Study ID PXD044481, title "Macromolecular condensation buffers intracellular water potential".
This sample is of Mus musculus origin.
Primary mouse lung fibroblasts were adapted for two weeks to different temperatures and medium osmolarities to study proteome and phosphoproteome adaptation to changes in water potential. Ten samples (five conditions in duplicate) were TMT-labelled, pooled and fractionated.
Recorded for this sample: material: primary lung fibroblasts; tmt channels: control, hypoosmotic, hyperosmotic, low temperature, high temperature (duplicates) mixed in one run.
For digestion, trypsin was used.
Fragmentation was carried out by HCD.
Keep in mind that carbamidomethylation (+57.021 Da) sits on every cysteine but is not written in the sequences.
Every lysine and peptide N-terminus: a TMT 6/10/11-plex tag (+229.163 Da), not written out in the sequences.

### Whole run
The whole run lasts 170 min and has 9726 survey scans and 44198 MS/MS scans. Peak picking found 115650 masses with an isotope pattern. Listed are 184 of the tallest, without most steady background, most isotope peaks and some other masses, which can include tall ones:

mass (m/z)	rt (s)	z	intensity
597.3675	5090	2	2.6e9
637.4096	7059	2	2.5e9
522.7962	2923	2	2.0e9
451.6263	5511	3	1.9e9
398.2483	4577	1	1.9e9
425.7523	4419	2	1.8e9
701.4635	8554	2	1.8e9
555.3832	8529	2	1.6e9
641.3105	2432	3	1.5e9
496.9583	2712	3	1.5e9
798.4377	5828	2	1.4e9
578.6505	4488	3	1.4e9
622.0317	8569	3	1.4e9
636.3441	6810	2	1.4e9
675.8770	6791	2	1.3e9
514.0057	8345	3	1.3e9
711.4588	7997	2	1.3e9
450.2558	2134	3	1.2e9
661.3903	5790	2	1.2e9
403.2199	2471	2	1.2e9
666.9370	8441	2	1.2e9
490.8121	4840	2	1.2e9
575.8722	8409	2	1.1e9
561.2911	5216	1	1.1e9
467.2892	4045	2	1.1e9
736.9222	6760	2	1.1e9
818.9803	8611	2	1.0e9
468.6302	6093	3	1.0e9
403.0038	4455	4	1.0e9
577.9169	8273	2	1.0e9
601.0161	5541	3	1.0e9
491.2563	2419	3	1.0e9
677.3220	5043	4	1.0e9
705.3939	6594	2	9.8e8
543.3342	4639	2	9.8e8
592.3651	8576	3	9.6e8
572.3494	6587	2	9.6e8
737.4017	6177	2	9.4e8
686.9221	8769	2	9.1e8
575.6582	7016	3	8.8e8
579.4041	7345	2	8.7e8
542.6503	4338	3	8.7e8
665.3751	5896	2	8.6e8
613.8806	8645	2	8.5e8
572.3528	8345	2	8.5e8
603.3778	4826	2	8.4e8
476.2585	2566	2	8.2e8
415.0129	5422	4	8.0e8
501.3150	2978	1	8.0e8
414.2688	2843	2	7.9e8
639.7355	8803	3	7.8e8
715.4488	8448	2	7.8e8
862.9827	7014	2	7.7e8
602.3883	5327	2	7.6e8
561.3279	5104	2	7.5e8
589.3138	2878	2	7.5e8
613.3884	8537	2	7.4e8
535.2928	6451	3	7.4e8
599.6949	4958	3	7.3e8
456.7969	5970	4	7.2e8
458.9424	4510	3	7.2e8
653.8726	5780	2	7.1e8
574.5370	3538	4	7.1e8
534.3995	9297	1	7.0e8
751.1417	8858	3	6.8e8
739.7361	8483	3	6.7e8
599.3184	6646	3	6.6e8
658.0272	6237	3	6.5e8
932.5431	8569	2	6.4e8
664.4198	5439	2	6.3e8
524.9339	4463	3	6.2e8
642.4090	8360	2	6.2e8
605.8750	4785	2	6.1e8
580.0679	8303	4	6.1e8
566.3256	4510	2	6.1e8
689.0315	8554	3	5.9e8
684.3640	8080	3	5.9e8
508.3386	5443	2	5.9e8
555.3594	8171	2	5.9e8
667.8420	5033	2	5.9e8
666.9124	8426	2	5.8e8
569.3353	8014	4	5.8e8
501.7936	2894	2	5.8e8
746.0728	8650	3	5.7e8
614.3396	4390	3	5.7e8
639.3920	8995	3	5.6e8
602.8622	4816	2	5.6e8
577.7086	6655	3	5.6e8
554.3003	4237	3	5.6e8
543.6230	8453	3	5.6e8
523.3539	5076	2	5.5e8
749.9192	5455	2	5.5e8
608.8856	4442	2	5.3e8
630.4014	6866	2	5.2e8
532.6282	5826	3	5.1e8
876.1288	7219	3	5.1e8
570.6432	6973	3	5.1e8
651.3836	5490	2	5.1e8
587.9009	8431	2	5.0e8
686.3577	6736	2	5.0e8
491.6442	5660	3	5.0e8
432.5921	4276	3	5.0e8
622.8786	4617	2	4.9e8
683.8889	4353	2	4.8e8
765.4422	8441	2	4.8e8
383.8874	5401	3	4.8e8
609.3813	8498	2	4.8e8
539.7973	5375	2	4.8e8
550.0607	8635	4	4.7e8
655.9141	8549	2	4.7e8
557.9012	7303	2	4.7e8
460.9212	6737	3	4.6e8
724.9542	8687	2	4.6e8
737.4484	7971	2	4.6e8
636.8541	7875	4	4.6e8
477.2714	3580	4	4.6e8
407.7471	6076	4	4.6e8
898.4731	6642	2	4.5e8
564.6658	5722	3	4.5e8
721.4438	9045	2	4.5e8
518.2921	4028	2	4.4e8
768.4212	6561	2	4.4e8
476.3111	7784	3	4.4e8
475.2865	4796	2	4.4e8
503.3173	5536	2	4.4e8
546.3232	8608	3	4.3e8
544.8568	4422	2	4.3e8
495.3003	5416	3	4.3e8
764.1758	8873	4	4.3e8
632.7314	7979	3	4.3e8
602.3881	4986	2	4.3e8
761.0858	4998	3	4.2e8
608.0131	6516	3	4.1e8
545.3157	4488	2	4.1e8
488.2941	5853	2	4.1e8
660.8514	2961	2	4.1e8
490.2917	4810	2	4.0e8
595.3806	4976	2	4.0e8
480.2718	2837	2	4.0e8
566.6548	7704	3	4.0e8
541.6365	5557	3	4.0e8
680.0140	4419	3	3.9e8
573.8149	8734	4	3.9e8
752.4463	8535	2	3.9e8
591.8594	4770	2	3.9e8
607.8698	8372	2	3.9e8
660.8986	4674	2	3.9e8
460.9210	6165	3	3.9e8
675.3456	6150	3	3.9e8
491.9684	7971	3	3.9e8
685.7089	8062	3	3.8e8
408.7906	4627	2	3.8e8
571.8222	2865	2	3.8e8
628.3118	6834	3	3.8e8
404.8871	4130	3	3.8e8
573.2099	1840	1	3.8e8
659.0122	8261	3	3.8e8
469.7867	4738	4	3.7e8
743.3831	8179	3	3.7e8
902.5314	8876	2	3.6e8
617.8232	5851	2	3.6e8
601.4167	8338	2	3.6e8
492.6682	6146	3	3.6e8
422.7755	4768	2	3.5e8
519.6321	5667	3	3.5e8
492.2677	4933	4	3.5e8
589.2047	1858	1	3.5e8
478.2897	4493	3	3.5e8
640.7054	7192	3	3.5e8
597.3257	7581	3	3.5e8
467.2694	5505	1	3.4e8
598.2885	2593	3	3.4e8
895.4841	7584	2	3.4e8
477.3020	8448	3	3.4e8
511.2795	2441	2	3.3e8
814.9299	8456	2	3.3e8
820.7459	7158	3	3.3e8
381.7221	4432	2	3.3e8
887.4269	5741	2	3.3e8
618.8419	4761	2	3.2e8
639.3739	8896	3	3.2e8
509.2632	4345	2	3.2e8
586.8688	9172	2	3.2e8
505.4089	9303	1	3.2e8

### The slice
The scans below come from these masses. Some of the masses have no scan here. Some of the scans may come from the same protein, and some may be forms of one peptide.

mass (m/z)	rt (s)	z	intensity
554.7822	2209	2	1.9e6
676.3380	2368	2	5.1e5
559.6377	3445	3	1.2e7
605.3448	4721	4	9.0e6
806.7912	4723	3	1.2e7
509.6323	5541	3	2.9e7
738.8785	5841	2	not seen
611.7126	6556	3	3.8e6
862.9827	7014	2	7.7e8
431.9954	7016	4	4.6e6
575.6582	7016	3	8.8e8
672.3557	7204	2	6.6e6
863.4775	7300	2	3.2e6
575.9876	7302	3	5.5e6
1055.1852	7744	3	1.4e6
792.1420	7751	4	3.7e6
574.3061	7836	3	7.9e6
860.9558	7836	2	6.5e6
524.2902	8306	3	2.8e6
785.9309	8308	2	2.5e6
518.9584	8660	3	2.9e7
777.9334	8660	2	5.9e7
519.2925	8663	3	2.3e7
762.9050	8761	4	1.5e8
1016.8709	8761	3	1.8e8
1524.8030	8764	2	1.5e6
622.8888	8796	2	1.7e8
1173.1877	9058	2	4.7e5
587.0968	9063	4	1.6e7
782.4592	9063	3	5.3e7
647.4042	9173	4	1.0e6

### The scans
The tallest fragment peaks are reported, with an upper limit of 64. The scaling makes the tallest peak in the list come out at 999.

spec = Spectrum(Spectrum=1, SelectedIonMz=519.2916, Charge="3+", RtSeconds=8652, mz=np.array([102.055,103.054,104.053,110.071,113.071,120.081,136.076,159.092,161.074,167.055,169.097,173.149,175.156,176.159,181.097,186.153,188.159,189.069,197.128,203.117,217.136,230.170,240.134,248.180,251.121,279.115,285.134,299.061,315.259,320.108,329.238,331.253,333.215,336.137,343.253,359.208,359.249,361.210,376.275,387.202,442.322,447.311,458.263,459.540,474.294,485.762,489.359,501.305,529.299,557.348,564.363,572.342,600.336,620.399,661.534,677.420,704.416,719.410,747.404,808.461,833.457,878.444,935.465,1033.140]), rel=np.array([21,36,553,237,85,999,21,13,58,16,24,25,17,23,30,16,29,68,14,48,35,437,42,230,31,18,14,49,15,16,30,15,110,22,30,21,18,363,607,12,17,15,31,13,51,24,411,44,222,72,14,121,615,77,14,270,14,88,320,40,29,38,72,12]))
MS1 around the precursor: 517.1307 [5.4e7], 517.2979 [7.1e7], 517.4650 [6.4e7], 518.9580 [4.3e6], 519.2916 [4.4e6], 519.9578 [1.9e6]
Matched peaks:
* 104.053 = immonium M
* 120.081 = immonium F
* 161.074 = int. MG-CO
* 169.097 = int. PA
* 189.069 = int. MG
* 230.170 = whole tag
* 240.134 = int. PAA
* 251.121 = int. FM-CO
* 279.115 = int. FM
* 320.108 = int. MGM
* 333.215 = a1
* 336.137 = int. FMG
* 359.249 = y1-NH3
* 361.210 = b1
* 376.275 = y1
* 387.202 = int. PAAF
* 458.263 = b2
* 489.359 = y2
* 501.305 = a3
* 529.299 = b3
* 572.342 = a4
* 600.336 = b4
* 620.399 = y3
* 677.420 = y4
* 719.410 = a5
* 747.404 = b5
* 808.461 = y5
* 878.444 = b6
* 935.465 = b7
ID: MPAAFMGMLK as its M+1 isotope
Certainty: confident, 99%

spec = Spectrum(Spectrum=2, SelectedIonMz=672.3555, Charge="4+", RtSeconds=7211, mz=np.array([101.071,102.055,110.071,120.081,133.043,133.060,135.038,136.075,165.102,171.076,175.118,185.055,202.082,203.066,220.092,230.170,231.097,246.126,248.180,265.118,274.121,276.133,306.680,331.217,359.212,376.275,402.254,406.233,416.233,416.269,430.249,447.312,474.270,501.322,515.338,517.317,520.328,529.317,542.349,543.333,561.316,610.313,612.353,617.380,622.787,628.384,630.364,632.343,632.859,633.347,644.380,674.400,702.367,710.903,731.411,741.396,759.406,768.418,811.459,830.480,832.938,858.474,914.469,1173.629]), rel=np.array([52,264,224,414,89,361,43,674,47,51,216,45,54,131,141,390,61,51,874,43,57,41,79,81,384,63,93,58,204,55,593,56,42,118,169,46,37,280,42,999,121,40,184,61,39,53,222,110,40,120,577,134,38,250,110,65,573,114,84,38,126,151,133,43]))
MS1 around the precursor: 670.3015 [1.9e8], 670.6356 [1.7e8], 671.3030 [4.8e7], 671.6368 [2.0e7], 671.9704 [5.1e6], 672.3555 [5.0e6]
Matched peaks:
* 102.055 = immonium E
* 110.071 = immonium H
* 133.043 = immonium C(cam)
* 136.075 = immonium Y
* 175.118 = y1
* 230.170 = whole tag
* 331.217 = a1
* 359.212 = b1
* 402.254 = y3
* 416.233 = b2
* 501.322 = a3
* 515.338 = y4
* 529.317 = b3
* 612.353 = b4-H2O
* 630.364 = b4
* 731.411 = a5
* 741.396 = b5-H2O
* 759.406 = b5
* 830.480 = a6
* 858.474 = b6
ID: EGITEVYEDGVSHHLCLLRAR as its M+3 isotope
Certainty: probable, 90%

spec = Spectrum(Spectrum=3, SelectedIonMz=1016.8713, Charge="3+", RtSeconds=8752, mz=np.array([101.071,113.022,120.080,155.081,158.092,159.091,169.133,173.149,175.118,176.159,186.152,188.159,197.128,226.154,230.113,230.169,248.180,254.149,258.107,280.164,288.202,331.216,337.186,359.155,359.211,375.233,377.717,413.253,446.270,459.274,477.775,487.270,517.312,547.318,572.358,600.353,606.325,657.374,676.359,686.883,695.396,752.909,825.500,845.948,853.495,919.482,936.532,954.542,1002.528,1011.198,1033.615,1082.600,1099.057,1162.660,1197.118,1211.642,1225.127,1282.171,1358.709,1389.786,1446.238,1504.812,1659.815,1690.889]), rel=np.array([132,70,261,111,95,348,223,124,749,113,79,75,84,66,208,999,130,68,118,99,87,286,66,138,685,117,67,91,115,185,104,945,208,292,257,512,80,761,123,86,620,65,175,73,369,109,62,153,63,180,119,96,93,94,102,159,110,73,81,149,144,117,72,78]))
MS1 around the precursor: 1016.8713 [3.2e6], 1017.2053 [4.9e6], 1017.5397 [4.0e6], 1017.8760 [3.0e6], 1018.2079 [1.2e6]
Matched peaks:
* 101.071 = immonium Q
* 120.080 = immonium F
* 155.081 = int. GP
* 158.092 = y1-NH3
* 159.091 = immonium W
* 169.133 = int. PV-CO
* 175.118 = y1
* 197.128 = int. PV
* 230.113 = int. TQ
* 230.169 = whole tag
* 254.149 = int. GPV
* 258.107 = int. QE
* 288.202 = y2
* 331.216 = a1
* 359.155 = int. TQE
* 359.211 = b1
* 375.233 = y3
* 446.270 = y4
* 459.274 = a2
* 487.270 = b2
* 517.312 = y7++
* 547.318 = y5
* 572.358 = a3
* 600.353 = b3
* 657.374 = b4
* 676.359 = y6
* 686.883 = y10-NH3++
* 695.396 = y10++
* 752.909 = y11++
* 825.500 = a6
* 845.948 = y12++
* 853.495 = b6
* 919.482 = y13++
* 936.532 = b7-H2O
* 954.542 = b7
* 1011.198 = precursor-NH3+++
* 1033.615 = y7
* 1082.600 = b8
* 1162.660 = y8
* 1211.642 = b9
* 1225.127 = y19++
* 1358.709 = b10
* 1389.786 = y10
* 1504.812 = y11
* 1659.815 = b12
* 1690.889 = y12
ID: EQLGPVTQEFWDNLEKETASLR
Certainty: confident, 99%

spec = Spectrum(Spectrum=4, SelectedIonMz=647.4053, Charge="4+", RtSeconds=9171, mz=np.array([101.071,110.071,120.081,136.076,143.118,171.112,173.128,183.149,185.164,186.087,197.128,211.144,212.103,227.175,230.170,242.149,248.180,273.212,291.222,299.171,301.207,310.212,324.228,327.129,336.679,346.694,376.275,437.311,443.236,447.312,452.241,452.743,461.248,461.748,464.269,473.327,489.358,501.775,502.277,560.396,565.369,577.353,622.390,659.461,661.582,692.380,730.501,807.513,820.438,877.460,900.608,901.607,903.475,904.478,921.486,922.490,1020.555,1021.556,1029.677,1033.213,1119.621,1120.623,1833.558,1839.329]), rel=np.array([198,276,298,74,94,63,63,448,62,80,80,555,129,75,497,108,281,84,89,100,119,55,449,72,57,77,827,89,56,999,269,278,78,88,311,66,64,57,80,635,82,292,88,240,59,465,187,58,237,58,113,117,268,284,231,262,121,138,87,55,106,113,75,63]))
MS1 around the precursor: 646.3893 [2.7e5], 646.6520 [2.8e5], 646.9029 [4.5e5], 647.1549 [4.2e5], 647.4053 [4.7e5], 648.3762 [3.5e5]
Matched peaks:
* 101.071 = immonium Q
* 136.076 = immonium Y
* 143.118 = int. GL-CO
* 171.112 = int. GL
* 183.149 = int. PI-CO
* 186.087 = int. QG
* 197.128 = int. VP
* 211.144 = int. PI
* 227.175 = int. IL
* 230.170 = whole tag
* 242.149 = int. LQ
* 273.212 = a1
* 299.171 = int. LQG
* 301.207 = b1
* 310.212 = int. VPI
* 324.228 = int. PIL
* 376.275 = y1
* 437.311 = int. PILL
* 447.312 = y2
* 464.269 = b2
* 560.396 = y3
* 565.369 = int. PILLQ
* 577.353 = b3
* 622.390 = int. PILLQG
* 659.461 = y4
* 692.380 = b4
* 730.501 = y5
* 820.438 = b5
* 900.608 = y7
* 901.607 = y7 13C
* 903.475 = b6-H2O
* 904.478 = b6-H2O 13C
* 921.486 = b6
* 922.490 = b6 13C
* 1020.555 = b7
* 1021.556 = b7 13C
* 1119.621 = b8
* 1120.623 = b8 13C
ID: AYLDQTVVPILLQGLAVLAK as its M+3 isotope
Certainty: confident, 99%

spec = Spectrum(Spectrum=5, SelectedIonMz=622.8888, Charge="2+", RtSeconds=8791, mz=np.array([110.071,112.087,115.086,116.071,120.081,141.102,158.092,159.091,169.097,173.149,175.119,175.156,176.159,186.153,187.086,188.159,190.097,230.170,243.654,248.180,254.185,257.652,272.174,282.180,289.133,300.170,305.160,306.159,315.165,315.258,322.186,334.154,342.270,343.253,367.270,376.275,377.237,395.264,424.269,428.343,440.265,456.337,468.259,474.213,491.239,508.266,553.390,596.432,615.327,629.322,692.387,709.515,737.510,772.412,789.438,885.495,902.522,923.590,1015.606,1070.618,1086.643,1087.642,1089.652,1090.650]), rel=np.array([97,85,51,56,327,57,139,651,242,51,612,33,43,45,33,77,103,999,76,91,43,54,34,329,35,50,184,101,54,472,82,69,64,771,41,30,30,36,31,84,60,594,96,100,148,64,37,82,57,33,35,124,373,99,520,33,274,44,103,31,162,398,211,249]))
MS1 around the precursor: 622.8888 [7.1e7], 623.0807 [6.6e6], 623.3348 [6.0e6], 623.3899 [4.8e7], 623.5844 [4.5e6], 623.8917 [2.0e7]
Matched peaks:
* 112.087 = immonium R-NH3
* 120.081 = immonium F
* 141.102 = int. PA-CO
* 158.092 = y1-NH3
* 159.091 = immonium W
* 169.097 = int. PA
* 175.119 = y1
* 230.170 = whole tag
* 272.174 = int. IW-CO
* 282.180 = int. IPA
* 300.170 = int. IW
* 305.160 = y2-NH3
* 306.159 = int. WF-CO
* 315.258 = a1
* 322.186 = y2
* 334.154 = int. WF
* 343.253 = b1
* 395.264 = int. IPAI
* 428.343 = a2
* 456.337 = b2
* 468.259 = int. PAIW
* 491.239 = y3-NH3
* 508.266 = y3
* 553.390 = b3
* 615.327 = int. PAIWF
* 692.387 = y5
* 709.515 = a5
* 737.510 = b5
* 772.412 = y6-NH3
* 789.438 = y6
* 885.495 = y7-NH3
* 902.522 = y7
* 923.590 = b6
ID: IIPAIWFR
Certainty: confident, 99%

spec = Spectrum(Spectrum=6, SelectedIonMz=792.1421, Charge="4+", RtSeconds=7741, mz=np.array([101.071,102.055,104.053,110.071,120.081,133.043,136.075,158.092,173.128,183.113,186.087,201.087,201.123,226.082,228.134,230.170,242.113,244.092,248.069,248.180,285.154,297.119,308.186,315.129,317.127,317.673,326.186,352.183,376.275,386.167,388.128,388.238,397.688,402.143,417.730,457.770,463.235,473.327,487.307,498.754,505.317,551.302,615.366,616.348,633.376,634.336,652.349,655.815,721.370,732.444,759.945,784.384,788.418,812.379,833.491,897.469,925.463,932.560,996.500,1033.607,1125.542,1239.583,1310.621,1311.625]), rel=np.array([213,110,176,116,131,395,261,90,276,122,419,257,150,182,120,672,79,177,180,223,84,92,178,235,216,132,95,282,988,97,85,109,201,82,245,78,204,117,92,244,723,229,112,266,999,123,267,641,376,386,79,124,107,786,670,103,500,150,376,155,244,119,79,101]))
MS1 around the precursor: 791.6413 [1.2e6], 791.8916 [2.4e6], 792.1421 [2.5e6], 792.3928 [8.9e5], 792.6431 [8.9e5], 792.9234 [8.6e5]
Matched peaks:
* 101.071 = immonium Q
* 102.055 = immonium E
* 104.053 = immonium M
* 133.043 = immonium C(cam)
* 136.075 = immonium Y
* 158.092 = int. NA-CO
* 173.128 = int. TV-CO
* 183.113 = int. TV-H2O
* 186.087 = int. NA
* 201.087 = int. AE
* 201.123 = int. TV
* 226.082 = int. EN-H2O
* 228.134 = int. QV
* 230.170 = whole tag
* 244.092 = int. EN
* 248.069 = int. SC
* 285.154 = int. GQV
* 297.119 = int. AEN-H2O
* 308.186 = y3-H2O++
* 315.129 = int. AEN
* 317.127 = int. NAM
* 376.275 = y1
* 386.167 = int. AENA
* 388.238 = b2
* 487.307 = y2-H2O
* 505.317 = y2
* 551.302 = b3
* 615.366 = y3-H2O
* 616.348 = y3-NH3
* 633.376 = y3
* 634.336 = b4-H2O
* 652.349 = b4
* 732.444 = y4
* 784.384 = a5
* 812.379 = b5
* 833.491 = y5
* 897.469 = a6
* 925.463 = b6
* 932.560 = y6
* 996.500 = b7
* 1033.607 = y7
* 1125.542 = b8
* 1239.583 = b9
* 1310.621 = b10
* 1311.625 = b10 13C
ID: GTYTCLAENAMGQVSCSATVTVQEK as its M+2 isotope
Certainty: confident, 98%

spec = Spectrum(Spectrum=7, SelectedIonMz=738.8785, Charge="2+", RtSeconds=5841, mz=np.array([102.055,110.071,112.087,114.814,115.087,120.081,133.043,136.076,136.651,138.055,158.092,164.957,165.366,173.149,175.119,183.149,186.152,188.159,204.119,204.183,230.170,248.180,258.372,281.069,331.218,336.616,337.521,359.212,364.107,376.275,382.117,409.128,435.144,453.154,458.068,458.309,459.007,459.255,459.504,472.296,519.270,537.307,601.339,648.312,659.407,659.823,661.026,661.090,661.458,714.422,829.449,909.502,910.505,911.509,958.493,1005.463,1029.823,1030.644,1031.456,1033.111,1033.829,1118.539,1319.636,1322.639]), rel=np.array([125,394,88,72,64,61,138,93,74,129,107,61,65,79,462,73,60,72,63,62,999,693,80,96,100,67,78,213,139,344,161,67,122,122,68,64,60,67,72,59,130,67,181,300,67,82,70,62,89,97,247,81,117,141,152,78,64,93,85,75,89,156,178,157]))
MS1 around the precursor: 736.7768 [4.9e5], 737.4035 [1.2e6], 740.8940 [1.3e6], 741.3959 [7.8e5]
Matched peaks:
* 102.055 = immonium E
* 112.087 = immonium R-NH3
* 133.043 = immonium C(cam)
* 158.092 = y1-NH3
* 175.119 = y1
* 230.170 = whole tag
* 331.218 = a1
* 359.212 = b1
* 472.296 = b2
* 519.270 = y4
* 601.339 = b3
* 648.312 = y5
* 714.422 = b4
* 829.449 = b5
* 958.493 = b6
* 1005.463 = y8
ID: ELELDECALR
Certainty: confident, 99%

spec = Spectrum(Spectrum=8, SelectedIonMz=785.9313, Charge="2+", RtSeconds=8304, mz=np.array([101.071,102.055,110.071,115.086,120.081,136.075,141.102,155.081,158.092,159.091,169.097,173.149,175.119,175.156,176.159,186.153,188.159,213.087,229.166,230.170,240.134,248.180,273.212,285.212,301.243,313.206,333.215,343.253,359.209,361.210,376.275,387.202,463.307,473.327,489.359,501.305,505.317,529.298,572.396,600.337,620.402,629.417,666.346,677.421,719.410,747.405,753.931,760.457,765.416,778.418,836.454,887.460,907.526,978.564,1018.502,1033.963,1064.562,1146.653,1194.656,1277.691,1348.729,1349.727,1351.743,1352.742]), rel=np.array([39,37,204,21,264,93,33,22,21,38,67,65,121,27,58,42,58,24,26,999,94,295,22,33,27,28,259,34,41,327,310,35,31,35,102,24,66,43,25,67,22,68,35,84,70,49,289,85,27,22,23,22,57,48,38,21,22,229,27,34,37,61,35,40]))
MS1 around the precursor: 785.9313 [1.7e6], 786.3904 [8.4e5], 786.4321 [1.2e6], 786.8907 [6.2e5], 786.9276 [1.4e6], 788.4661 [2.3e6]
Matched peaks:
* 120.081 = immonium F
* 230.170 = whole tag
* 240.134 = int. PAA
* 333.215 = a1
* 361.210 = b1
* 376.275 = y1
* 387.202 = int. PAAF
* 489.359 = y2
* 501.305 = a3
* 529.298 = b3
* 600.337 = b4
* 620.402 = y3
* 677.421 = y4
* 719.410 = a5
* 747.405 = b5
* 753.931 = precursor-CH4SO++
* 760.457 = y5-CH4SO
* 887.460 = b7-CH4SO
* 907.526 = y6-CH4SO
* 978.564 = y7-CH4SO
* 1018.502 = b8-CH4SO
* 1146.653 = y9-CH4SO
ID: MPAAFM[Oxidation]GMLK
Certainty: confident, 99%

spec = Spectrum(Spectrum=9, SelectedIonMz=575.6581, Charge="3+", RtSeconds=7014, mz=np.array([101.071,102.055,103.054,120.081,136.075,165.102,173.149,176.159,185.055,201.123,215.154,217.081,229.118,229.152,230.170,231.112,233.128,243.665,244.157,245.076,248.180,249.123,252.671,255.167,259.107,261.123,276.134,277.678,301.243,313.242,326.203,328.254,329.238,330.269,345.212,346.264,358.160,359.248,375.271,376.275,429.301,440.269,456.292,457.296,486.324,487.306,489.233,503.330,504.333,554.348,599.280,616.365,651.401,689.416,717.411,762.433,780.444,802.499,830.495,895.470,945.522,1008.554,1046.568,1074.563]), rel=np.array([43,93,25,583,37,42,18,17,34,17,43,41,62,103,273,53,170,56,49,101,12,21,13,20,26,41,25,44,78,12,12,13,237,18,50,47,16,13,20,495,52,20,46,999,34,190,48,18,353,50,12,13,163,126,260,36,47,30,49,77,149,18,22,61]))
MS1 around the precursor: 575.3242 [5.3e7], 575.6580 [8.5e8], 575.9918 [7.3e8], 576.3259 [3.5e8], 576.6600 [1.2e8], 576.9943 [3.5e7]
Matched peaks:
* 101.071 = immonium Q
* 102.055 = immonium E
* 120.081 = immonium F
* 136.075 = immonium Y
* 201.123 = int. LD-CO
* 217.081 = int. DE-CO
* 229.118 = int. LD
* 230.170 = whole tag
* 233.128 = int. PY-CO
* 244.157 = y2-NH3++
* 245.076 = int. DE
* 252.671 = y2++
* 261.123 = int. PY
* 276.134 = int. FQ
* 301.243 = a1
* 326.203 = y3++
* 329.238 = b1
* 358.160 = int. LDE
* 359.248 = y1-NH3
* 376.275 = y1
* 429.301 = a2
* 440.269 = b2-NH3
* 457.296 = b2
* 486.324 = y2-H2O
* 487.306 = y2-NH3
* 489.233 = int. PYLD
* 504.333 = y2
* 554.348 = b3
* 651.401 = y3
* 689.416 = a4
* 717.411 = b4
* 762.433 = y4-H2O
* 780.444 = y4
* 802.499 = a5
* 830.495 = b5
* 895.470 = y5
* 945.522 = b6
* 1008.554 = y6
* 1046.568 = a7
* 1074.563 = b7
ID: VQPYLDEFQK
Certainty: confident, 99%

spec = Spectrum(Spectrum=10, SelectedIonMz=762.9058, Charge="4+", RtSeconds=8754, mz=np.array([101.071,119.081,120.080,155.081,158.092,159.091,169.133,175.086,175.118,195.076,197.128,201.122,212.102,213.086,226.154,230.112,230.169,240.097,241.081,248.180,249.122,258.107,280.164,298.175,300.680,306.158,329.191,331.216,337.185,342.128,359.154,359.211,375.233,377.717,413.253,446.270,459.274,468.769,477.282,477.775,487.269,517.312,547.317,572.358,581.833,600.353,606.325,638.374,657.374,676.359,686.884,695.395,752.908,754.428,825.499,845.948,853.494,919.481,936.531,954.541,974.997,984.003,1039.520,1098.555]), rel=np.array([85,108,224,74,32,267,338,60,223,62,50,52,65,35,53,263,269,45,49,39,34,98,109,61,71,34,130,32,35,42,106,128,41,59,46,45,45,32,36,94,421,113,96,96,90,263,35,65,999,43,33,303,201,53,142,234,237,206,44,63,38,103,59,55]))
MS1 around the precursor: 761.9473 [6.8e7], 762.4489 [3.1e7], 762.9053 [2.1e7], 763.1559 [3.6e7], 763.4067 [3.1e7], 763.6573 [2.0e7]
The same neutral mass as scan 3, in a different charge state and at about the same time. Recurring here: scan 3's y4, y5, y6, y7++, y10++, y11++, y12++ and y13++.
Matched peaks:
* 101.071 = immonium Q
* 120.080 = immonium F
* 155.081 = int. GP
* 158.092 = y1-NH3
* 159.091 = immonium W
* 169.133 = int. PV-CO
* 175.118 = y1
* 197.128 = int. PV
* 201.122 = int. VT
* 212.102 = int. TQ-H2O
* 230.112 = int. TQ
* 230.169 = whole tag
* 240.097 = int. QE-H2O
* 258.107 = int. QE
* 280.164 = int. PVT-H2O
* 298.175 = int. PVT
* 331.216 = a1
* 359.154 = int. TQE
* 359.211 = b1
* 375.233 = y3
* 446.270 = y4
* 459.274 = a2
* 487.269 = b2
* 517.312 = y7++
* 547.317 = y5
* 572.358 = a3
* 581.833 = y8++
* 600.353 = b3
* 638.374 = y9++
* 657.374 = b4
* 676.359 = y6
* 686.884 = y10-NH3++
* 695.395 = y10++
* 752.908 = y11++
* 754.428 = b5
* 825.499 = a6
* 845.948 = y12++
* 853.494 = b6
* 919.481 = y13++
* 936.531 = b7-H2O
* 954.541 = b7
* 974.997 = y14-H2O++
* 984.003 = y14++
* 1039.520 = y15-NH3++
* 1098.555 = y16++
ID: EQLGPVTQEFWDNLEKETASLR
Certainty: confident, 99%

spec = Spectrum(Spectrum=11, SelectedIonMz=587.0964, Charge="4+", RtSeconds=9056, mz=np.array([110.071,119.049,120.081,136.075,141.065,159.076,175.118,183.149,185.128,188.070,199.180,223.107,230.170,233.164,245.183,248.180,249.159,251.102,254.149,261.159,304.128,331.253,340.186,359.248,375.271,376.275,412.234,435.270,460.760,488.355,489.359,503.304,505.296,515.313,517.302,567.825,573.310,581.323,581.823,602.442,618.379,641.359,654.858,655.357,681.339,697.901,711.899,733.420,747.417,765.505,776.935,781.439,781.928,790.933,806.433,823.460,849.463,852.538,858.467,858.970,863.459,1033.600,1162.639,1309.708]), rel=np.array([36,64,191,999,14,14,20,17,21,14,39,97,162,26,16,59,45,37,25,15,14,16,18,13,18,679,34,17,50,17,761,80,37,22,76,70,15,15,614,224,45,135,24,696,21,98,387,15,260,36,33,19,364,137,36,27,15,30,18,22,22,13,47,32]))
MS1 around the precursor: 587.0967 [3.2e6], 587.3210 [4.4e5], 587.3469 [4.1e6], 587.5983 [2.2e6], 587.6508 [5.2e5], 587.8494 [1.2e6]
Matched peaks:
* 120.081 = immonium F
* 136.075 = immonium Y
* 141.065 = int. AS-H2O
* 159.076 = int. AS
* 185.128 = int. LA
* 223.107 = int. SY-CO
* 230.170 = whole tag
* 233.164 = int. FL-CO
* 245.183 = y2++
* 251.102 = int. SY
* 261.159 = int. FL
* 340.186 = int. PIE
* 359.248 = y1-NH3
* 376.275 = y1
* 412.234 = b5++
* 460.760 = b6++
* 489.359 = y2
* 515.313 = b2
* 517.302 = b7++
* 573.310 = b8-NH3++
* 581.823 = b8++
* 602.442 = y3
* 655.357 = b9++
* 711.899 = b10++
* 747.417 = b11++
* 765.505 = y4
* 781.928 = b12-H2O++
* 790.933 = b12++
* 806.433 = b5-NH3
* 823.460 = b5
* 852.538 = y5
* 863.459 = b13-H2O++
* 1033.600 = b7
* 1162.639 = b8
* 1309.708 = b9
ID: ERPPNPIEFLASYLLK
Certainty: confident, 99%

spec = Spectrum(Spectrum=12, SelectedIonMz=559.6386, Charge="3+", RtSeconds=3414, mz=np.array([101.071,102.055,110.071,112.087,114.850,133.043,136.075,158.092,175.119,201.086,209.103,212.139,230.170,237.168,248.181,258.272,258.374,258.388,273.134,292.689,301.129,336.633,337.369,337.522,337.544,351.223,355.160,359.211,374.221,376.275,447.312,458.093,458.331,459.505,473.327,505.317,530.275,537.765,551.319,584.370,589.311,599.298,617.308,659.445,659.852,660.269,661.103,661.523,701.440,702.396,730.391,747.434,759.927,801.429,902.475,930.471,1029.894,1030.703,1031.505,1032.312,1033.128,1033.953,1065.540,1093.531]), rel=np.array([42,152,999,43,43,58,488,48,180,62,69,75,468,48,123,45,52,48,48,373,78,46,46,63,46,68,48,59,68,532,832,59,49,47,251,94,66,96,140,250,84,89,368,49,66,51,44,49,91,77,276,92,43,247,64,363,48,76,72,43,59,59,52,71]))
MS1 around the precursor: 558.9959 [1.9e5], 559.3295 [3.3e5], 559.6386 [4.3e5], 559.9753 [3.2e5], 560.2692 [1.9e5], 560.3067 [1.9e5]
Matched peaks:
* 102.055 = immonium E
* 110.071 = immonium H
* 136.075 = immonium Y
* 201.086 = int. AE
* 209.103 = int. HA
* 230.170 = whole tag
* 273.134 = int. YH-CO
* 292.689 = y3++
* 301.129 = int. YH
* 359.211 = b1
* 374.221 = y4++
* 376.275 = y1
* 447.312 = y2
* 530.275 = b4
* 584.370 = y3
* 589.311 = a5
* 599.298 = b5-H2O
* 617.308 = b5
* 659.852 = y11++
* 702.396 = a6
* 730.391 = b6
* 747.434 = y4
* 801.429 = b7
* 902.475 = a8
* 930.471 = b8
* 1065.540 = a9
* 1093.531 = b9
ID: EGGGSLAEYHAK
Certainty: confident, 99%

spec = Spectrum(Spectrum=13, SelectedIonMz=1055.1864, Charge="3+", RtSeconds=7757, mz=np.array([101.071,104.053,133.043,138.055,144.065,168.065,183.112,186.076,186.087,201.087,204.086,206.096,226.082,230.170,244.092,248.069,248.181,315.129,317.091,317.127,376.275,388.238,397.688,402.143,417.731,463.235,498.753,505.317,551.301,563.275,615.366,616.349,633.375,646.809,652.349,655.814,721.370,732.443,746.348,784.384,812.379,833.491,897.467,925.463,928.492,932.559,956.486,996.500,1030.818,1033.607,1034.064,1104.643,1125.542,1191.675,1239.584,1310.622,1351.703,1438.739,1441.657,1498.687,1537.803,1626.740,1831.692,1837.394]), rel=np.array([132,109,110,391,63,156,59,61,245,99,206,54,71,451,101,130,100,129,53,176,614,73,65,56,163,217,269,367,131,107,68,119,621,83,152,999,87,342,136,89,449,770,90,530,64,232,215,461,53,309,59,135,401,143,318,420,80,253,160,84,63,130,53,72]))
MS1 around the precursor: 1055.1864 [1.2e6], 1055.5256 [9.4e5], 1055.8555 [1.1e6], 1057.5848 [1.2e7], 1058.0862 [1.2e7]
Matched peaks:
* 101.071 = immonium Q
* 104.053 = immonium M
* 133.043 = immonium C(cam)
* 186.087 = int. NA
* 201.087 = int. AE
* 226.082 = int. EN-H2O
* 230.170 = whole tag
* 244.092 = int. EN
* 248.069 = int. SC
* 315.129 = int. AEN
* 317.127 = int. NAM
* 376.275 = y1
* 388.238 = b2
* 505.317 = y2
* 551.301 = b3
* 615.366 = y3-H2O
* 616.349 = y3-NH3
* 633.375 = y3
* 652.349 = b4
* 732.443 = y4
* 784.384 = a5
* 812.379 = b5
* 833.491 = y5
* 897.467 = a6
* 925.463 = b6
* 932.559 = y6
* 996.500 = b7
* 1033.607 = y7
* 1104.643 = y8
* 1125.542 = b8
* 1191.675 = y9
* 1239.584 = b9
* 1310.622 = b10
* 1351.703 = y10
* 1438.739 = y11
* 1441.657 = b11
* 1498.687 = b12
* 1537.803 = y12
* 1626.740 = b13
ID: GTYTCLAENAMGQVSCSATVTVQEK
Certainty: confident, 99%

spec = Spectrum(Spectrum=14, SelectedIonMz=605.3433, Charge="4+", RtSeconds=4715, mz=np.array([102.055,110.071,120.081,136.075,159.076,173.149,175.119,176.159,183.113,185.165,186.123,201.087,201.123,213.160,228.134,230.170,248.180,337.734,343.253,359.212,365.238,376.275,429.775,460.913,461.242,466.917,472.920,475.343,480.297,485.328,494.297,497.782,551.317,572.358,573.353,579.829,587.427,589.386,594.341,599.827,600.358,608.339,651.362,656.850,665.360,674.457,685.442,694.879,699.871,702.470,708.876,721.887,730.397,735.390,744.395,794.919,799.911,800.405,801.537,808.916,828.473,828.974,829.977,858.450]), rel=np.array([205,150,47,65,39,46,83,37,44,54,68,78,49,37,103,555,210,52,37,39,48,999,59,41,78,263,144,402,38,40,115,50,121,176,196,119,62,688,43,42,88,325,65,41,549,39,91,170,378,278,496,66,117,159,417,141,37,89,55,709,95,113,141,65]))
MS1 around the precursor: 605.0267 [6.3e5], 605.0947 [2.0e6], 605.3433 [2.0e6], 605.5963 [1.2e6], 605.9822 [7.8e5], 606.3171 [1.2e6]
Matched peaks:
* 102.055 = immonium E
* 159.076 = int. SA
* 185.165 = int. VL-CO
* 201.087 = int. AE
* 213.160 = int. VL
* 228.134 = int. LN
* 230.170 = whole tag
* 337.734 = b2++
* 376.275 = y1
* 429.775 = b4++
* 475.343 = y2
* 494.297 = b5++
* 551.317 = b6++
* 572.358 = y3-NH3
* 579.829 = b7++
* 587.427 = b1
* 589.386 = y3
* 599.827 = b8-NH3++
* 608.339 = b8++
* 656.850 = b9-NH3++
* 665.360 = b9++
* 674.457 = b2
* 685.442 = y4-NH3
* 699.871 = b10-H2O++
* 702.470 = y4
* 708.876 = b10++
* 735.390 = b11-H2O++
* 744.395 = b11++
* 799.911 = b12-H2O++
* 800.405 = b12-NH3++
* 801.537 = y5
* 808.916 = b12++
* 858.450 = b13++
ID: KSPSENGGNSAEVLNVK as its M+1 isotope
Certainty: confident, 99%

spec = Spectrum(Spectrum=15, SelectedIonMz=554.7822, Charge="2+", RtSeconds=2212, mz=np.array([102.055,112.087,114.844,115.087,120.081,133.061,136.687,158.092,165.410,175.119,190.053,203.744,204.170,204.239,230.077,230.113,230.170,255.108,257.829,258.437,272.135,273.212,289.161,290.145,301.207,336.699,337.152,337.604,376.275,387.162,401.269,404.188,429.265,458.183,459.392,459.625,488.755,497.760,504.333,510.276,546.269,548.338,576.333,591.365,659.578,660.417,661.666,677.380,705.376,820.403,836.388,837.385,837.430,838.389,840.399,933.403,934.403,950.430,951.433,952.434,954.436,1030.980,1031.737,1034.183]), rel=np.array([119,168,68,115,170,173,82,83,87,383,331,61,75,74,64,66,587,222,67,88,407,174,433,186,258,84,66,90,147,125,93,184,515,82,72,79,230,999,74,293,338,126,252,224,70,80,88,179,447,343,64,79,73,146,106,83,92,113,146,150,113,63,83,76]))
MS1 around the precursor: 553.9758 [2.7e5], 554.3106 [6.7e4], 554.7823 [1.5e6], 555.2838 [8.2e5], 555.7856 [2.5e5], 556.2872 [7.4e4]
Matched peaks:
* 102.055 = immonium E
* 112.087 = immonium R-NH3
* 120.081 = immonium F
* 133.061 = y1
* 230.170 = whole tag
* 272.135 = y2-NH3
* 273.212 = a1
* 289.161 = y2
* 301.207 = b1
* 387.162 = y3-NH3
* 401.269 = a2
* 404.188 = y3
* 429.265 = b2
* 488.755 = b6++
* 546.269 = precursor-NH3++
* 548.338 = a3
* 576.333 = b3
* 677.380 = a4
* 705.376 = b4
* 820.403 = b5
ID: AQFEDRN
Certainty: confident, 99%

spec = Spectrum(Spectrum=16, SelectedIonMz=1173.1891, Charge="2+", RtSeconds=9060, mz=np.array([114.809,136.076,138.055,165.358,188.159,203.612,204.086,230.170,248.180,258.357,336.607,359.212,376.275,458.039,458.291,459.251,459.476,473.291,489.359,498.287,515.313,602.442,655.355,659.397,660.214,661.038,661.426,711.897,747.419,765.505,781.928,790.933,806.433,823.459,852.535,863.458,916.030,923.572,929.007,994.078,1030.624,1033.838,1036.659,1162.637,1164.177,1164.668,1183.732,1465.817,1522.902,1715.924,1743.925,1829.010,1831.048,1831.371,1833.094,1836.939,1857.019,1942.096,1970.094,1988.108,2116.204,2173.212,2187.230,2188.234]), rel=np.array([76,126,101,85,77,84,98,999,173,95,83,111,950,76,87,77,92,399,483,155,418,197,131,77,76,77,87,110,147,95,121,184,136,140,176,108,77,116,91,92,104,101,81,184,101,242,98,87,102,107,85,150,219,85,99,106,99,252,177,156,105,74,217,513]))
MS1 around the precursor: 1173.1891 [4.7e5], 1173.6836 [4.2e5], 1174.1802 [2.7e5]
Same neutral mass as scan 11, at another charge and at about the same time. Shared peaks include that scan's b10++, b11++, b12++, y1, y2, y3, y4 and y5.
Matched peaks:
* 136.076 = immonium Y
* 230.170 = whole tag
* 359.212 = b1
* 376.275 = y1
* 489.359 = y2
* 498.287 = b2-NH3
* 515.313 = b2
* 602.442 = y3
* 655.355 = b9++
* 711.897 = b10++
* 747.419 = b11++
* 765.505 = y4
* 781.928 = b12-H2O++
* 790.933 = b12++
* 806.433 = b5-NH3
* 823.459 = b5
* 852.535 = y5
* 863.458 = b13-H2O++
* 916.030 = y14++
* 923.572 = y6
* 929.007 = b14++
* 994.078 = y15++
* 1036.659 = y7
* 1162.637 = b8
* 1164.177 = precursor-H2O++
* 1164.668 = precursor-NH3++
* 1183.732 = y8
* 1522.902 = y11
* 1715.924 = a13
* 1743.925 = b13
* 1829.010 = a14
* 1831.048 = y14
* 1857.019 = b14
* 1942.096 = a15
* 1970.094 = b15
ID: ERPPNPIEFLASYLLK
Certainty: confident, 99%

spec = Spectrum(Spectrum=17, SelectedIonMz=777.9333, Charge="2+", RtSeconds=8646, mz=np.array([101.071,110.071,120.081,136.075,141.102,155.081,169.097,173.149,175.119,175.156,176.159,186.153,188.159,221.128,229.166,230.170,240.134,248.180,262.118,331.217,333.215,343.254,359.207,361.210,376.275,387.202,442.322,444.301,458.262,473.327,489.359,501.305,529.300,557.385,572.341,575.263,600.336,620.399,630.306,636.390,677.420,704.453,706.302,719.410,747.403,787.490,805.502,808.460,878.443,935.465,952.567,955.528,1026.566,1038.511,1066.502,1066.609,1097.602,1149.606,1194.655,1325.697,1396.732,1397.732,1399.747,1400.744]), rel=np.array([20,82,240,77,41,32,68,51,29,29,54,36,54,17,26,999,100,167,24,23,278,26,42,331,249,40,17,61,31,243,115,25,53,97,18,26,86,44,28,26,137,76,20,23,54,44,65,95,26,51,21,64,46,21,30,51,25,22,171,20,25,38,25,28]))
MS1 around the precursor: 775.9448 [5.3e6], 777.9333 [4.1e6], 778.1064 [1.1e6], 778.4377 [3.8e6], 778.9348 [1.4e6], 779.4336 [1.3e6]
Against scan 8, the neutral mass is about 16.00 Da lighter. The peaks in common include scan 8's b1, b3, b4, b5, y1, y2, y3 and y4.
Matched peaks:
* 120.081 = immonium F
* 141.102 = int. PA-CO
* 169.097 = int. PA
* 230.170 = whole tag
* 240.134 = int. PAA
* 333.215 = a1
* 361.210 = b1
* 376.275 = y1
* 387.202 = int. PAAF
* 458.262 = b2
* 489.359 = y2
* 501.305 = a3
* 529.300 = b3
* 572.341 = a4
* 575.263 = int. PAAFMG
* 600.336 = b4
* 620.399 = y3
* 677.420 = y4
* 719.410 = a5
* 747.403 = b5
* 808.460 = y5
* 878.443 = b6
* 935.465 = b7
* 955.528 = y6
* 1026.566 = y7
* 1038.511 = a8
* 1066.502 = b8
* 1097.602 = y8
* 1194.655 = y9
ID: MPAAFMGMLK
Certainty: confident, 99%

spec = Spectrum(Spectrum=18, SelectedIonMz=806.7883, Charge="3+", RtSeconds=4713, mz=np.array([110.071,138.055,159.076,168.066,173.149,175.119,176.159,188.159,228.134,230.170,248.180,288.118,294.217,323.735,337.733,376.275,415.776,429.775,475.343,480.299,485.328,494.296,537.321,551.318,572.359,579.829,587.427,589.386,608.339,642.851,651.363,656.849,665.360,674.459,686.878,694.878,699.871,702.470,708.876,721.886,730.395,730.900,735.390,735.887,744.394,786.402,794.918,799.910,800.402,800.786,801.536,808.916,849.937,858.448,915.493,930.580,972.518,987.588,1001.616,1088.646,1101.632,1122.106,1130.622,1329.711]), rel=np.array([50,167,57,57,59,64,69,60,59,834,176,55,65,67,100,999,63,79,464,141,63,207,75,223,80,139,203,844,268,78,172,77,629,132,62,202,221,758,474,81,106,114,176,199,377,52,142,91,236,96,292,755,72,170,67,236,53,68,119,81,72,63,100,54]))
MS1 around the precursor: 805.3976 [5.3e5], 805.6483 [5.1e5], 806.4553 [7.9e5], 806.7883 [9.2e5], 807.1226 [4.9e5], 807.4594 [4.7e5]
Matched peaks:
* 159.076 = int. SA
* 228.134 = int. LN
* 230.170 = whole tag
* 288.118 = int. SAE
* 294.217 = b1++
* 337.733 = b2++
* 376.275 = y1
* 429.775 = b4++
* 475.343 = y2
* 494.296 = b5++
* 551.318 = b6++
* 572.359 = y3-NH3
* 579.829 = b7++
* 587.427 = b1
* 589.386 = y3
* 608.339 = b8++
* 656.849 = b9-NH3++
* 665.360 = b9++
* 674.459 = b2
* 699.871 = b10-H2O++
* 702.470 = y4
* 708.876 = b10++
* 735.390 = b11-H2O++
* 735.887 = b11-NH3++
* 744.394 = b11++
* 799.910 = b12-H2O++
* 800.402 = b12-NH3++
* 800.786 = precursor-NH3+++
* 801.536 = y5
* 808.916 = b12++
* 849.937 = b13-NH3++
* 858.448 = b13++
* 930.580 = y6
* 987.588 = b5
* 1001.616 = y7
* 1088.646 = y8
* 1101.632 = b6
* 1329.711 = b9
ID: KSPSENGGNSAEVLNVK as its M+1 isotope
Certainty: confident, 99%

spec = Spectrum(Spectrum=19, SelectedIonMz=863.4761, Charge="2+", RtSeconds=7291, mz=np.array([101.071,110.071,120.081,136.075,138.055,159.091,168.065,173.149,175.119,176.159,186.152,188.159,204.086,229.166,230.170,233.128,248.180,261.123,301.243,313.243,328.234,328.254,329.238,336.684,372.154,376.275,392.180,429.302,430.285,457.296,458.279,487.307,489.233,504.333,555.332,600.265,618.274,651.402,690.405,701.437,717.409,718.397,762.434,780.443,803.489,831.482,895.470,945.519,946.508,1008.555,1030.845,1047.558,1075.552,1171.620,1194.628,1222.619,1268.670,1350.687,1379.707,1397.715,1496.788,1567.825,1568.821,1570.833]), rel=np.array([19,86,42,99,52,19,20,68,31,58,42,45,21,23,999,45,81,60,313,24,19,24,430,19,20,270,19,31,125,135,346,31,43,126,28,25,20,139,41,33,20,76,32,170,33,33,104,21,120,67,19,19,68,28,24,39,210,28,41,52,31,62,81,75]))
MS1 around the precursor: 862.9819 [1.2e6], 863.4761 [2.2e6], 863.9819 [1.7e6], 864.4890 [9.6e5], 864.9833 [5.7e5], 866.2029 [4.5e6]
Compared with scan 9, the neutral mass is about 0.99 Da heavier. Recurring here: that scan's b1, y1, y2, y3, y4, y5 and y6. Moved by the same mass: scan 9's b2 to 458.279, b3 to 555.332, b4 to 718.397, b5 to 831.482, b6 to 946.508.
Matched peaks:
* 101.071 = immonium Q
* 120.081 = immonium F
* 136.075 = immonium Y
* 230.170 = whole tag
* 233.128 = int. PY-CO
* 261.123 = int. PY
* 301.243 = a1
* 329.238 = b1
* 376.275 = y1
* 392.180 = int. YLD
* 430.285 = a2
* 458.279 = b2
* 487.307 = y2-NH3
* 489.233 = int. PYLD
* 504.333 = y2
* 555.332 = b3
* 618.274 = int. PYLDE
* 651.402 = y3
* 690.405 = a4
* 718.397 = b4
* 762.434 = y4-H2O
* 780.443 = y4
* 803.489 = a5
* 831.482 = b5
* 895.470 = y5
* 946.508 = b6
* 1008.555 = y6
* 1047.558 = a7
* 1075.552 = b7
* 1171.620 = y7
* 1194.628 = a8
* 1222.619 = b8
* 1268.670 = y8
* 1350.687 = b9
* 1379.707 = y9-H2O
* 1397.715 = y9
ID: VQ[Deamidated]PYLDEFQK
Certainty: confident, 99%

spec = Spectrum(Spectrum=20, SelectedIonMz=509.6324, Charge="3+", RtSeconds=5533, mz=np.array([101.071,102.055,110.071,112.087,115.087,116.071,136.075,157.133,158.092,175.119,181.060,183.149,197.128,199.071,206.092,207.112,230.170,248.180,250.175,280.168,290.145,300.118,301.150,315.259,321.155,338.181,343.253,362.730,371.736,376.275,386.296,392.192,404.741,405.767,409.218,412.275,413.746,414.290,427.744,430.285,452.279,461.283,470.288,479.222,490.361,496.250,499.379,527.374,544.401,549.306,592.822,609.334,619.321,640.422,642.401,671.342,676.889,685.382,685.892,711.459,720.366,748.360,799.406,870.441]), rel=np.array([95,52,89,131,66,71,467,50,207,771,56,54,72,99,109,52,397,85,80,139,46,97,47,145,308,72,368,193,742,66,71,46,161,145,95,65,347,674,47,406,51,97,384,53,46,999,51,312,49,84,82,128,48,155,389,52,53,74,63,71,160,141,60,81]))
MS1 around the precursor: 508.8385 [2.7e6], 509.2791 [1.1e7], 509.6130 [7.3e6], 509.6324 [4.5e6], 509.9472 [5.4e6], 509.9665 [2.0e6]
Matched peaks:
* 101.071 = immonium Q
* 102.055 = immonium E
* 112.087 = immonium R-NH3
* 158.092 = y1-NH3
* 175.119 = y1
* 230.170 = whole tag
* 280.168 = y4++
* 290.145 = y2
* 315.259 = a1
* 343.253 = b1
* 412.275 = b2-H2O
* 430.285 = b2
* 549.306 = y9++
* 592.822 = y10++
* 640.422 = b4
* 671.342 = y5-NH3
* 676.889 = b10++
* 711.459 = b5
* 799.406 = y6-NH3
* 870.441 = y7-NH3
ID: LSPLAQELRDR
Certainty: confident, 99%

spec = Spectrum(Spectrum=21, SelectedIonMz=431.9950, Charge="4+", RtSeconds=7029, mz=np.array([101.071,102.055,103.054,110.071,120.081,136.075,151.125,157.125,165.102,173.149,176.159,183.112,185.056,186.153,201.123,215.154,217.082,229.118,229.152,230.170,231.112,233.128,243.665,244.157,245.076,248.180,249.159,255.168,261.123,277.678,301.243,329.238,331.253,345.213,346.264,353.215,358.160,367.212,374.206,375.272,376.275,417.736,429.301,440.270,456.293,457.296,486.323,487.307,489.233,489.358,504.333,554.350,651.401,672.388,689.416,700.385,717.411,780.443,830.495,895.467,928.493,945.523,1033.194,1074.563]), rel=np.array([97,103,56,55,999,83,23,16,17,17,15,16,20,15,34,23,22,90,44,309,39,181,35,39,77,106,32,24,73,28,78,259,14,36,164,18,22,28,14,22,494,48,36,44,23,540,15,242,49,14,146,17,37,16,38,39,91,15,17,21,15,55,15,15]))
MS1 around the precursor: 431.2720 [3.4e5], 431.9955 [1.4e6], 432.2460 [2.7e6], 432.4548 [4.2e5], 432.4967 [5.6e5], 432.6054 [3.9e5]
The same neutral mass as scan 9, in a different charge state and at about the same time. The peaks in common include that scan's b5, b6, b7, y1, y2, y3, y4 and y5.
Matched peaks:
* 101.071 = immonium Q
* 102.055 = immonium E
* 120.081 = immonium F
* 136.075 = immonium Y
* 201.123 = int. LD-CO
* 217.082 = int. DE-CO
* 229.118 = int. LD
* 230.170 = whole tag
* 233.128 = int. PY-CO
* 244.157 = y2-NH3++
* 245.076 = int. DE
* 261.123 = int. PY
* 301.243 = a1
* 329.238 = b1
* 358.160 = int. LDE
* 374.206 = int. PYL
* 376.275 = y1
* 429.301 = a2
* 440.270 = b2-NH3
* 457.296 = b2
* 486.323 = y2-H2O
* 487.307 = y2-NH3
* 489.233 = int. PYLD
* 504.333 = y2
* 554.350 = b3
* 651.401 = y3
* 689.416 = a4
* 700.385 = b4-NH3
* 717.411 = b4
* 780.443 = y4
* 830.495 = b5
* 895.467 = y5
* 928.493 = b6-NH3
* 945.523 = b6
* 1074.563 = b7
ID: VQPYLDEFQK
Certainty: confident, 99%

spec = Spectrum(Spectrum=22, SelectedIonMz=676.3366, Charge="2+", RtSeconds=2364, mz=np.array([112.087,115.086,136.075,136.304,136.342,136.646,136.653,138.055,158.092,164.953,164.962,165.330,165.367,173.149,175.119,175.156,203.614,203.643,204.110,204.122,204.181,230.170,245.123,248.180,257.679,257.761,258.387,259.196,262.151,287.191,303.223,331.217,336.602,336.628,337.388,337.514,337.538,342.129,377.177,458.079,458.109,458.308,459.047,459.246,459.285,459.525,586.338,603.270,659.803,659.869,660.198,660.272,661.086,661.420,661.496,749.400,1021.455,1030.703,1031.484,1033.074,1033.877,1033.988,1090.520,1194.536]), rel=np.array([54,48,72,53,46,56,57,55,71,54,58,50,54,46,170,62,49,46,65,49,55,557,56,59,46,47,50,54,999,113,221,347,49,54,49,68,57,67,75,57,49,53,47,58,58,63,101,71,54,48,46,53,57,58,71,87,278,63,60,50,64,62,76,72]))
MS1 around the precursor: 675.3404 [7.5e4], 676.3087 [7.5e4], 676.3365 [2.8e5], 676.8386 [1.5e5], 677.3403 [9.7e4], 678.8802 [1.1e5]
Matched peaks:
* 112.087 = immonium R-NH3
* 136.075 = immonium Y
* 158.092 = y1-NH3
* 175.119 = y1
* 230.170 = whole tag
* 245.123 = y2-NH3
* 262.151 = y2
* 303.223 = a1
* 331.217 = b1
* 342.129 = int. PED
* 377.177 = y3
* 586.338 = b4
* 603.270 = y5
* 749.400 = b5
* 1021.455 = y9
* 1090.520 = b8
ID: TPGTYPEDSR
Certainty: confident, 99%

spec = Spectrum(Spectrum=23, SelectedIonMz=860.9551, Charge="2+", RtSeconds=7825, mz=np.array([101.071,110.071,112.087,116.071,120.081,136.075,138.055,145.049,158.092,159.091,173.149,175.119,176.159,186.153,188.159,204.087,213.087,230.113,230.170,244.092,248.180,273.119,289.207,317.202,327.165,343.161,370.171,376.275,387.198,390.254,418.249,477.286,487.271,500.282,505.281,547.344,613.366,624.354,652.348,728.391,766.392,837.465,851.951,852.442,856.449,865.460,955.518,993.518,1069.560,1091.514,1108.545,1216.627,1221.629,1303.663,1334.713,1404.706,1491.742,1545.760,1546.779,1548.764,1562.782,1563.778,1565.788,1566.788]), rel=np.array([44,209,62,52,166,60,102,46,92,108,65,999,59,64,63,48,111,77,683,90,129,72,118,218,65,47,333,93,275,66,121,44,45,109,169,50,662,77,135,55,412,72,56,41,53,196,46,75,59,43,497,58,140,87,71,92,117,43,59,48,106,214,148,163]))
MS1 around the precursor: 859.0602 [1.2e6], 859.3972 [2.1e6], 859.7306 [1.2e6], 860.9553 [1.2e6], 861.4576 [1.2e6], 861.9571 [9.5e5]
Matched peaks:
* 101.071 = immonium Q
* 112.087 = immonium R-NH3
* 120.081 = immonium F
* 158.092 = y1-NH3
* 175.119 = y1
* 213.087 = int. PD
* 230.170 = whole tag
* 244.092 = int. QD
* 273.119 = y2-NH3
* 289.207 = a1
* 317.202 = b1
* 343.161 = int. VQD
* 370.171 = y3-NH3
* 387.198 = y3
* 390.254 = a2
* 418.249 = b2
* 477.286 = a3
* 487.271 = b3-H2O
* 500.282 = y4
* 505.281 = b3
* 613.366 = y5
* 624.354 = a4
* 652.348 = b4
* 728.391 = y6
* 766.392 = b5
* 837.465 = a6
* 851.951 = precursor-H2O++
* 852.442 = precursor-NH3++
* 856.449 = y7
* 865.460 = b6
* 955.518 = y8
* 993.518 = b7
* 1069.560 = y9
* 1091.514 = b8-NH3
* 1108.545 = b8
* 1216.627 = y10
* 1221.629 = b9
* 1303.663 = y11
* 1334.713 = b10
* 1404.706 = y12
* 1546.779 = b12
ID: STSFNVQDLLPDR
Certainty: confident, 99%

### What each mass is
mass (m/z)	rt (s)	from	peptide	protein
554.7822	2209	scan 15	AQFEDRN	Dpy30
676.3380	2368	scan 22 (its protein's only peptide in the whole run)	TPGTYPEDSR	Spen (rests on one peptide)
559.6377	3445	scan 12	EGGGSLAEYHAK	APOA1 of Bos taurus, a contaminant
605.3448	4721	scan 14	KSPSENGGNSAEVLNVK as its M+1 isotope	Mylk
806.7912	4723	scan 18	KSPSENGGNSAEVLNVK as its M+1 isotope	Mylk
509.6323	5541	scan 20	LSPLAQELRDR	APOA1 of Bos taurus, a contaminant
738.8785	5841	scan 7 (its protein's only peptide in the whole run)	ELELDECALR	Atm (rests on one peptide)
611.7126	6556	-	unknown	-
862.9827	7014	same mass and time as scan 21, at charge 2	VQPYLDEFQK	APOA1 of Bos taurus, a contaminant
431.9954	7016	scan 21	VQPYLDEFQK	APOA1 of Bos taurus, a contaminant
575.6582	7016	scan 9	VQPYLDEFQK	APOA1 of Bos taurus, a contaminant
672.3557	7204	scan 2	EGITEVYEDGVSHHLCLLRAR as its M+3 isotope	Mylk
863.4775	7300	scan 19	VQ[Deamidated]PYLDEFQK	APOA1 of Bos taurus, a contaminant
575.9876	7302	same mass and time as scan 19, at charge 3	VQ[Deamidated]PYLDEFQK	APOA1 of Bos taurus, a contaminant
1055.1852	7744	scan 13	GTYTCLAENAMGQVSCSATVTVQEK	Mylk
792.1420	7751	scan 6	GTYTCLAENAMGQVSCSATVTVQEK as its M+2 isotope	Mylk
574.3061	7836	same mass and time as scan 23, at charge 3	STSFNVQDLLPDR	Mylk
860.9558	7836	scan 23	STSFNVQDLLPDR	Mylk
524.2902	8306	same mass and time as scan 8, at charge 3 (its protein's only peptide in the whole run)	MPAAFM[Oxidation]GMLK	Ptgr1 (rests on one peptide)
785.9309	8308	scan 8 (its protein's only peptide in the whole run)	MPAAFM[Oxidation]GMLK	Ptgr1 (rests on one peptide)
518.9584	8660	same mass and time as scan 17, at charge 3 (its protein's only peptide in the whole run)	MPAAFMGMLK	Ptgr1 (rests on one peptide)
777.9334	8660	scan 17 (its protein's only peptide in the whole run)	MPAAFMGMLK	Ptgr1 (rests on one peptide)
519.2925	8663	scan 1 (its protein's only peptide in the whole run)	MPAAFMGMLK as its M+1 isotope	Ptgr1 (rests on one peptide)
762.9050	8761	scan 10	EQLGPVTQEFWDNLEKETASLR	APOA1 of Bos taurus, a contaminant
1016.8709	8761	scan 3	EQLGPVTQEFWDNLEKETASLR	APOA1 of Bos taurus, a contaminant
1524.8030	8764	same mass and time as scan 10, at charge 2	EQLGPVTQEFWDNLEKETASLR	APOA1 of Bos taurus, a contaminant
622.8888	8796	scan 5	IIPAIWFR	Ergic1
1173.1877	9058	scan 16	ERPPNPIEFLASYLLK	Dpy30
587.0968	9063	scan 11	ERPPNPIEFLASYLLK	Dpy30
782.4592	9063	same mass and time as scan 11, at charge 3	ERPPNPIEFLASYLLK	Dpy30
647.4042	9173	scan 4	AYLDQTVVPILLQGLAVLAK as its M+3 isotope	Dpy30

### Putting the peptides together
- Scans 2, 6, 13, 14, 18 and 23: 4 peptides of Myosin light chain kinase, smooth muscle (Mylk, Q6PDN3). These scans cover residues 446-466, 567-591, 977-993 and 1408-1420 of its 1941 residues.
- Scans 3, 9, 10, 12, 19, 20 and 21: 4 peptides of Apolipoprotein A-I (APOA1, P15497, Bos taurus), a common contaminant. These scans cover residues 85-106, 120-129, 164-174 and 206-217 of its 265 residues.
- Scans 4, 11, 15 and 16: 3 peptides of Protein dpy-30 homolog (Dpy30, Q99LT0). These scans cover residues 55-90 and 93-99 of its 99 residues.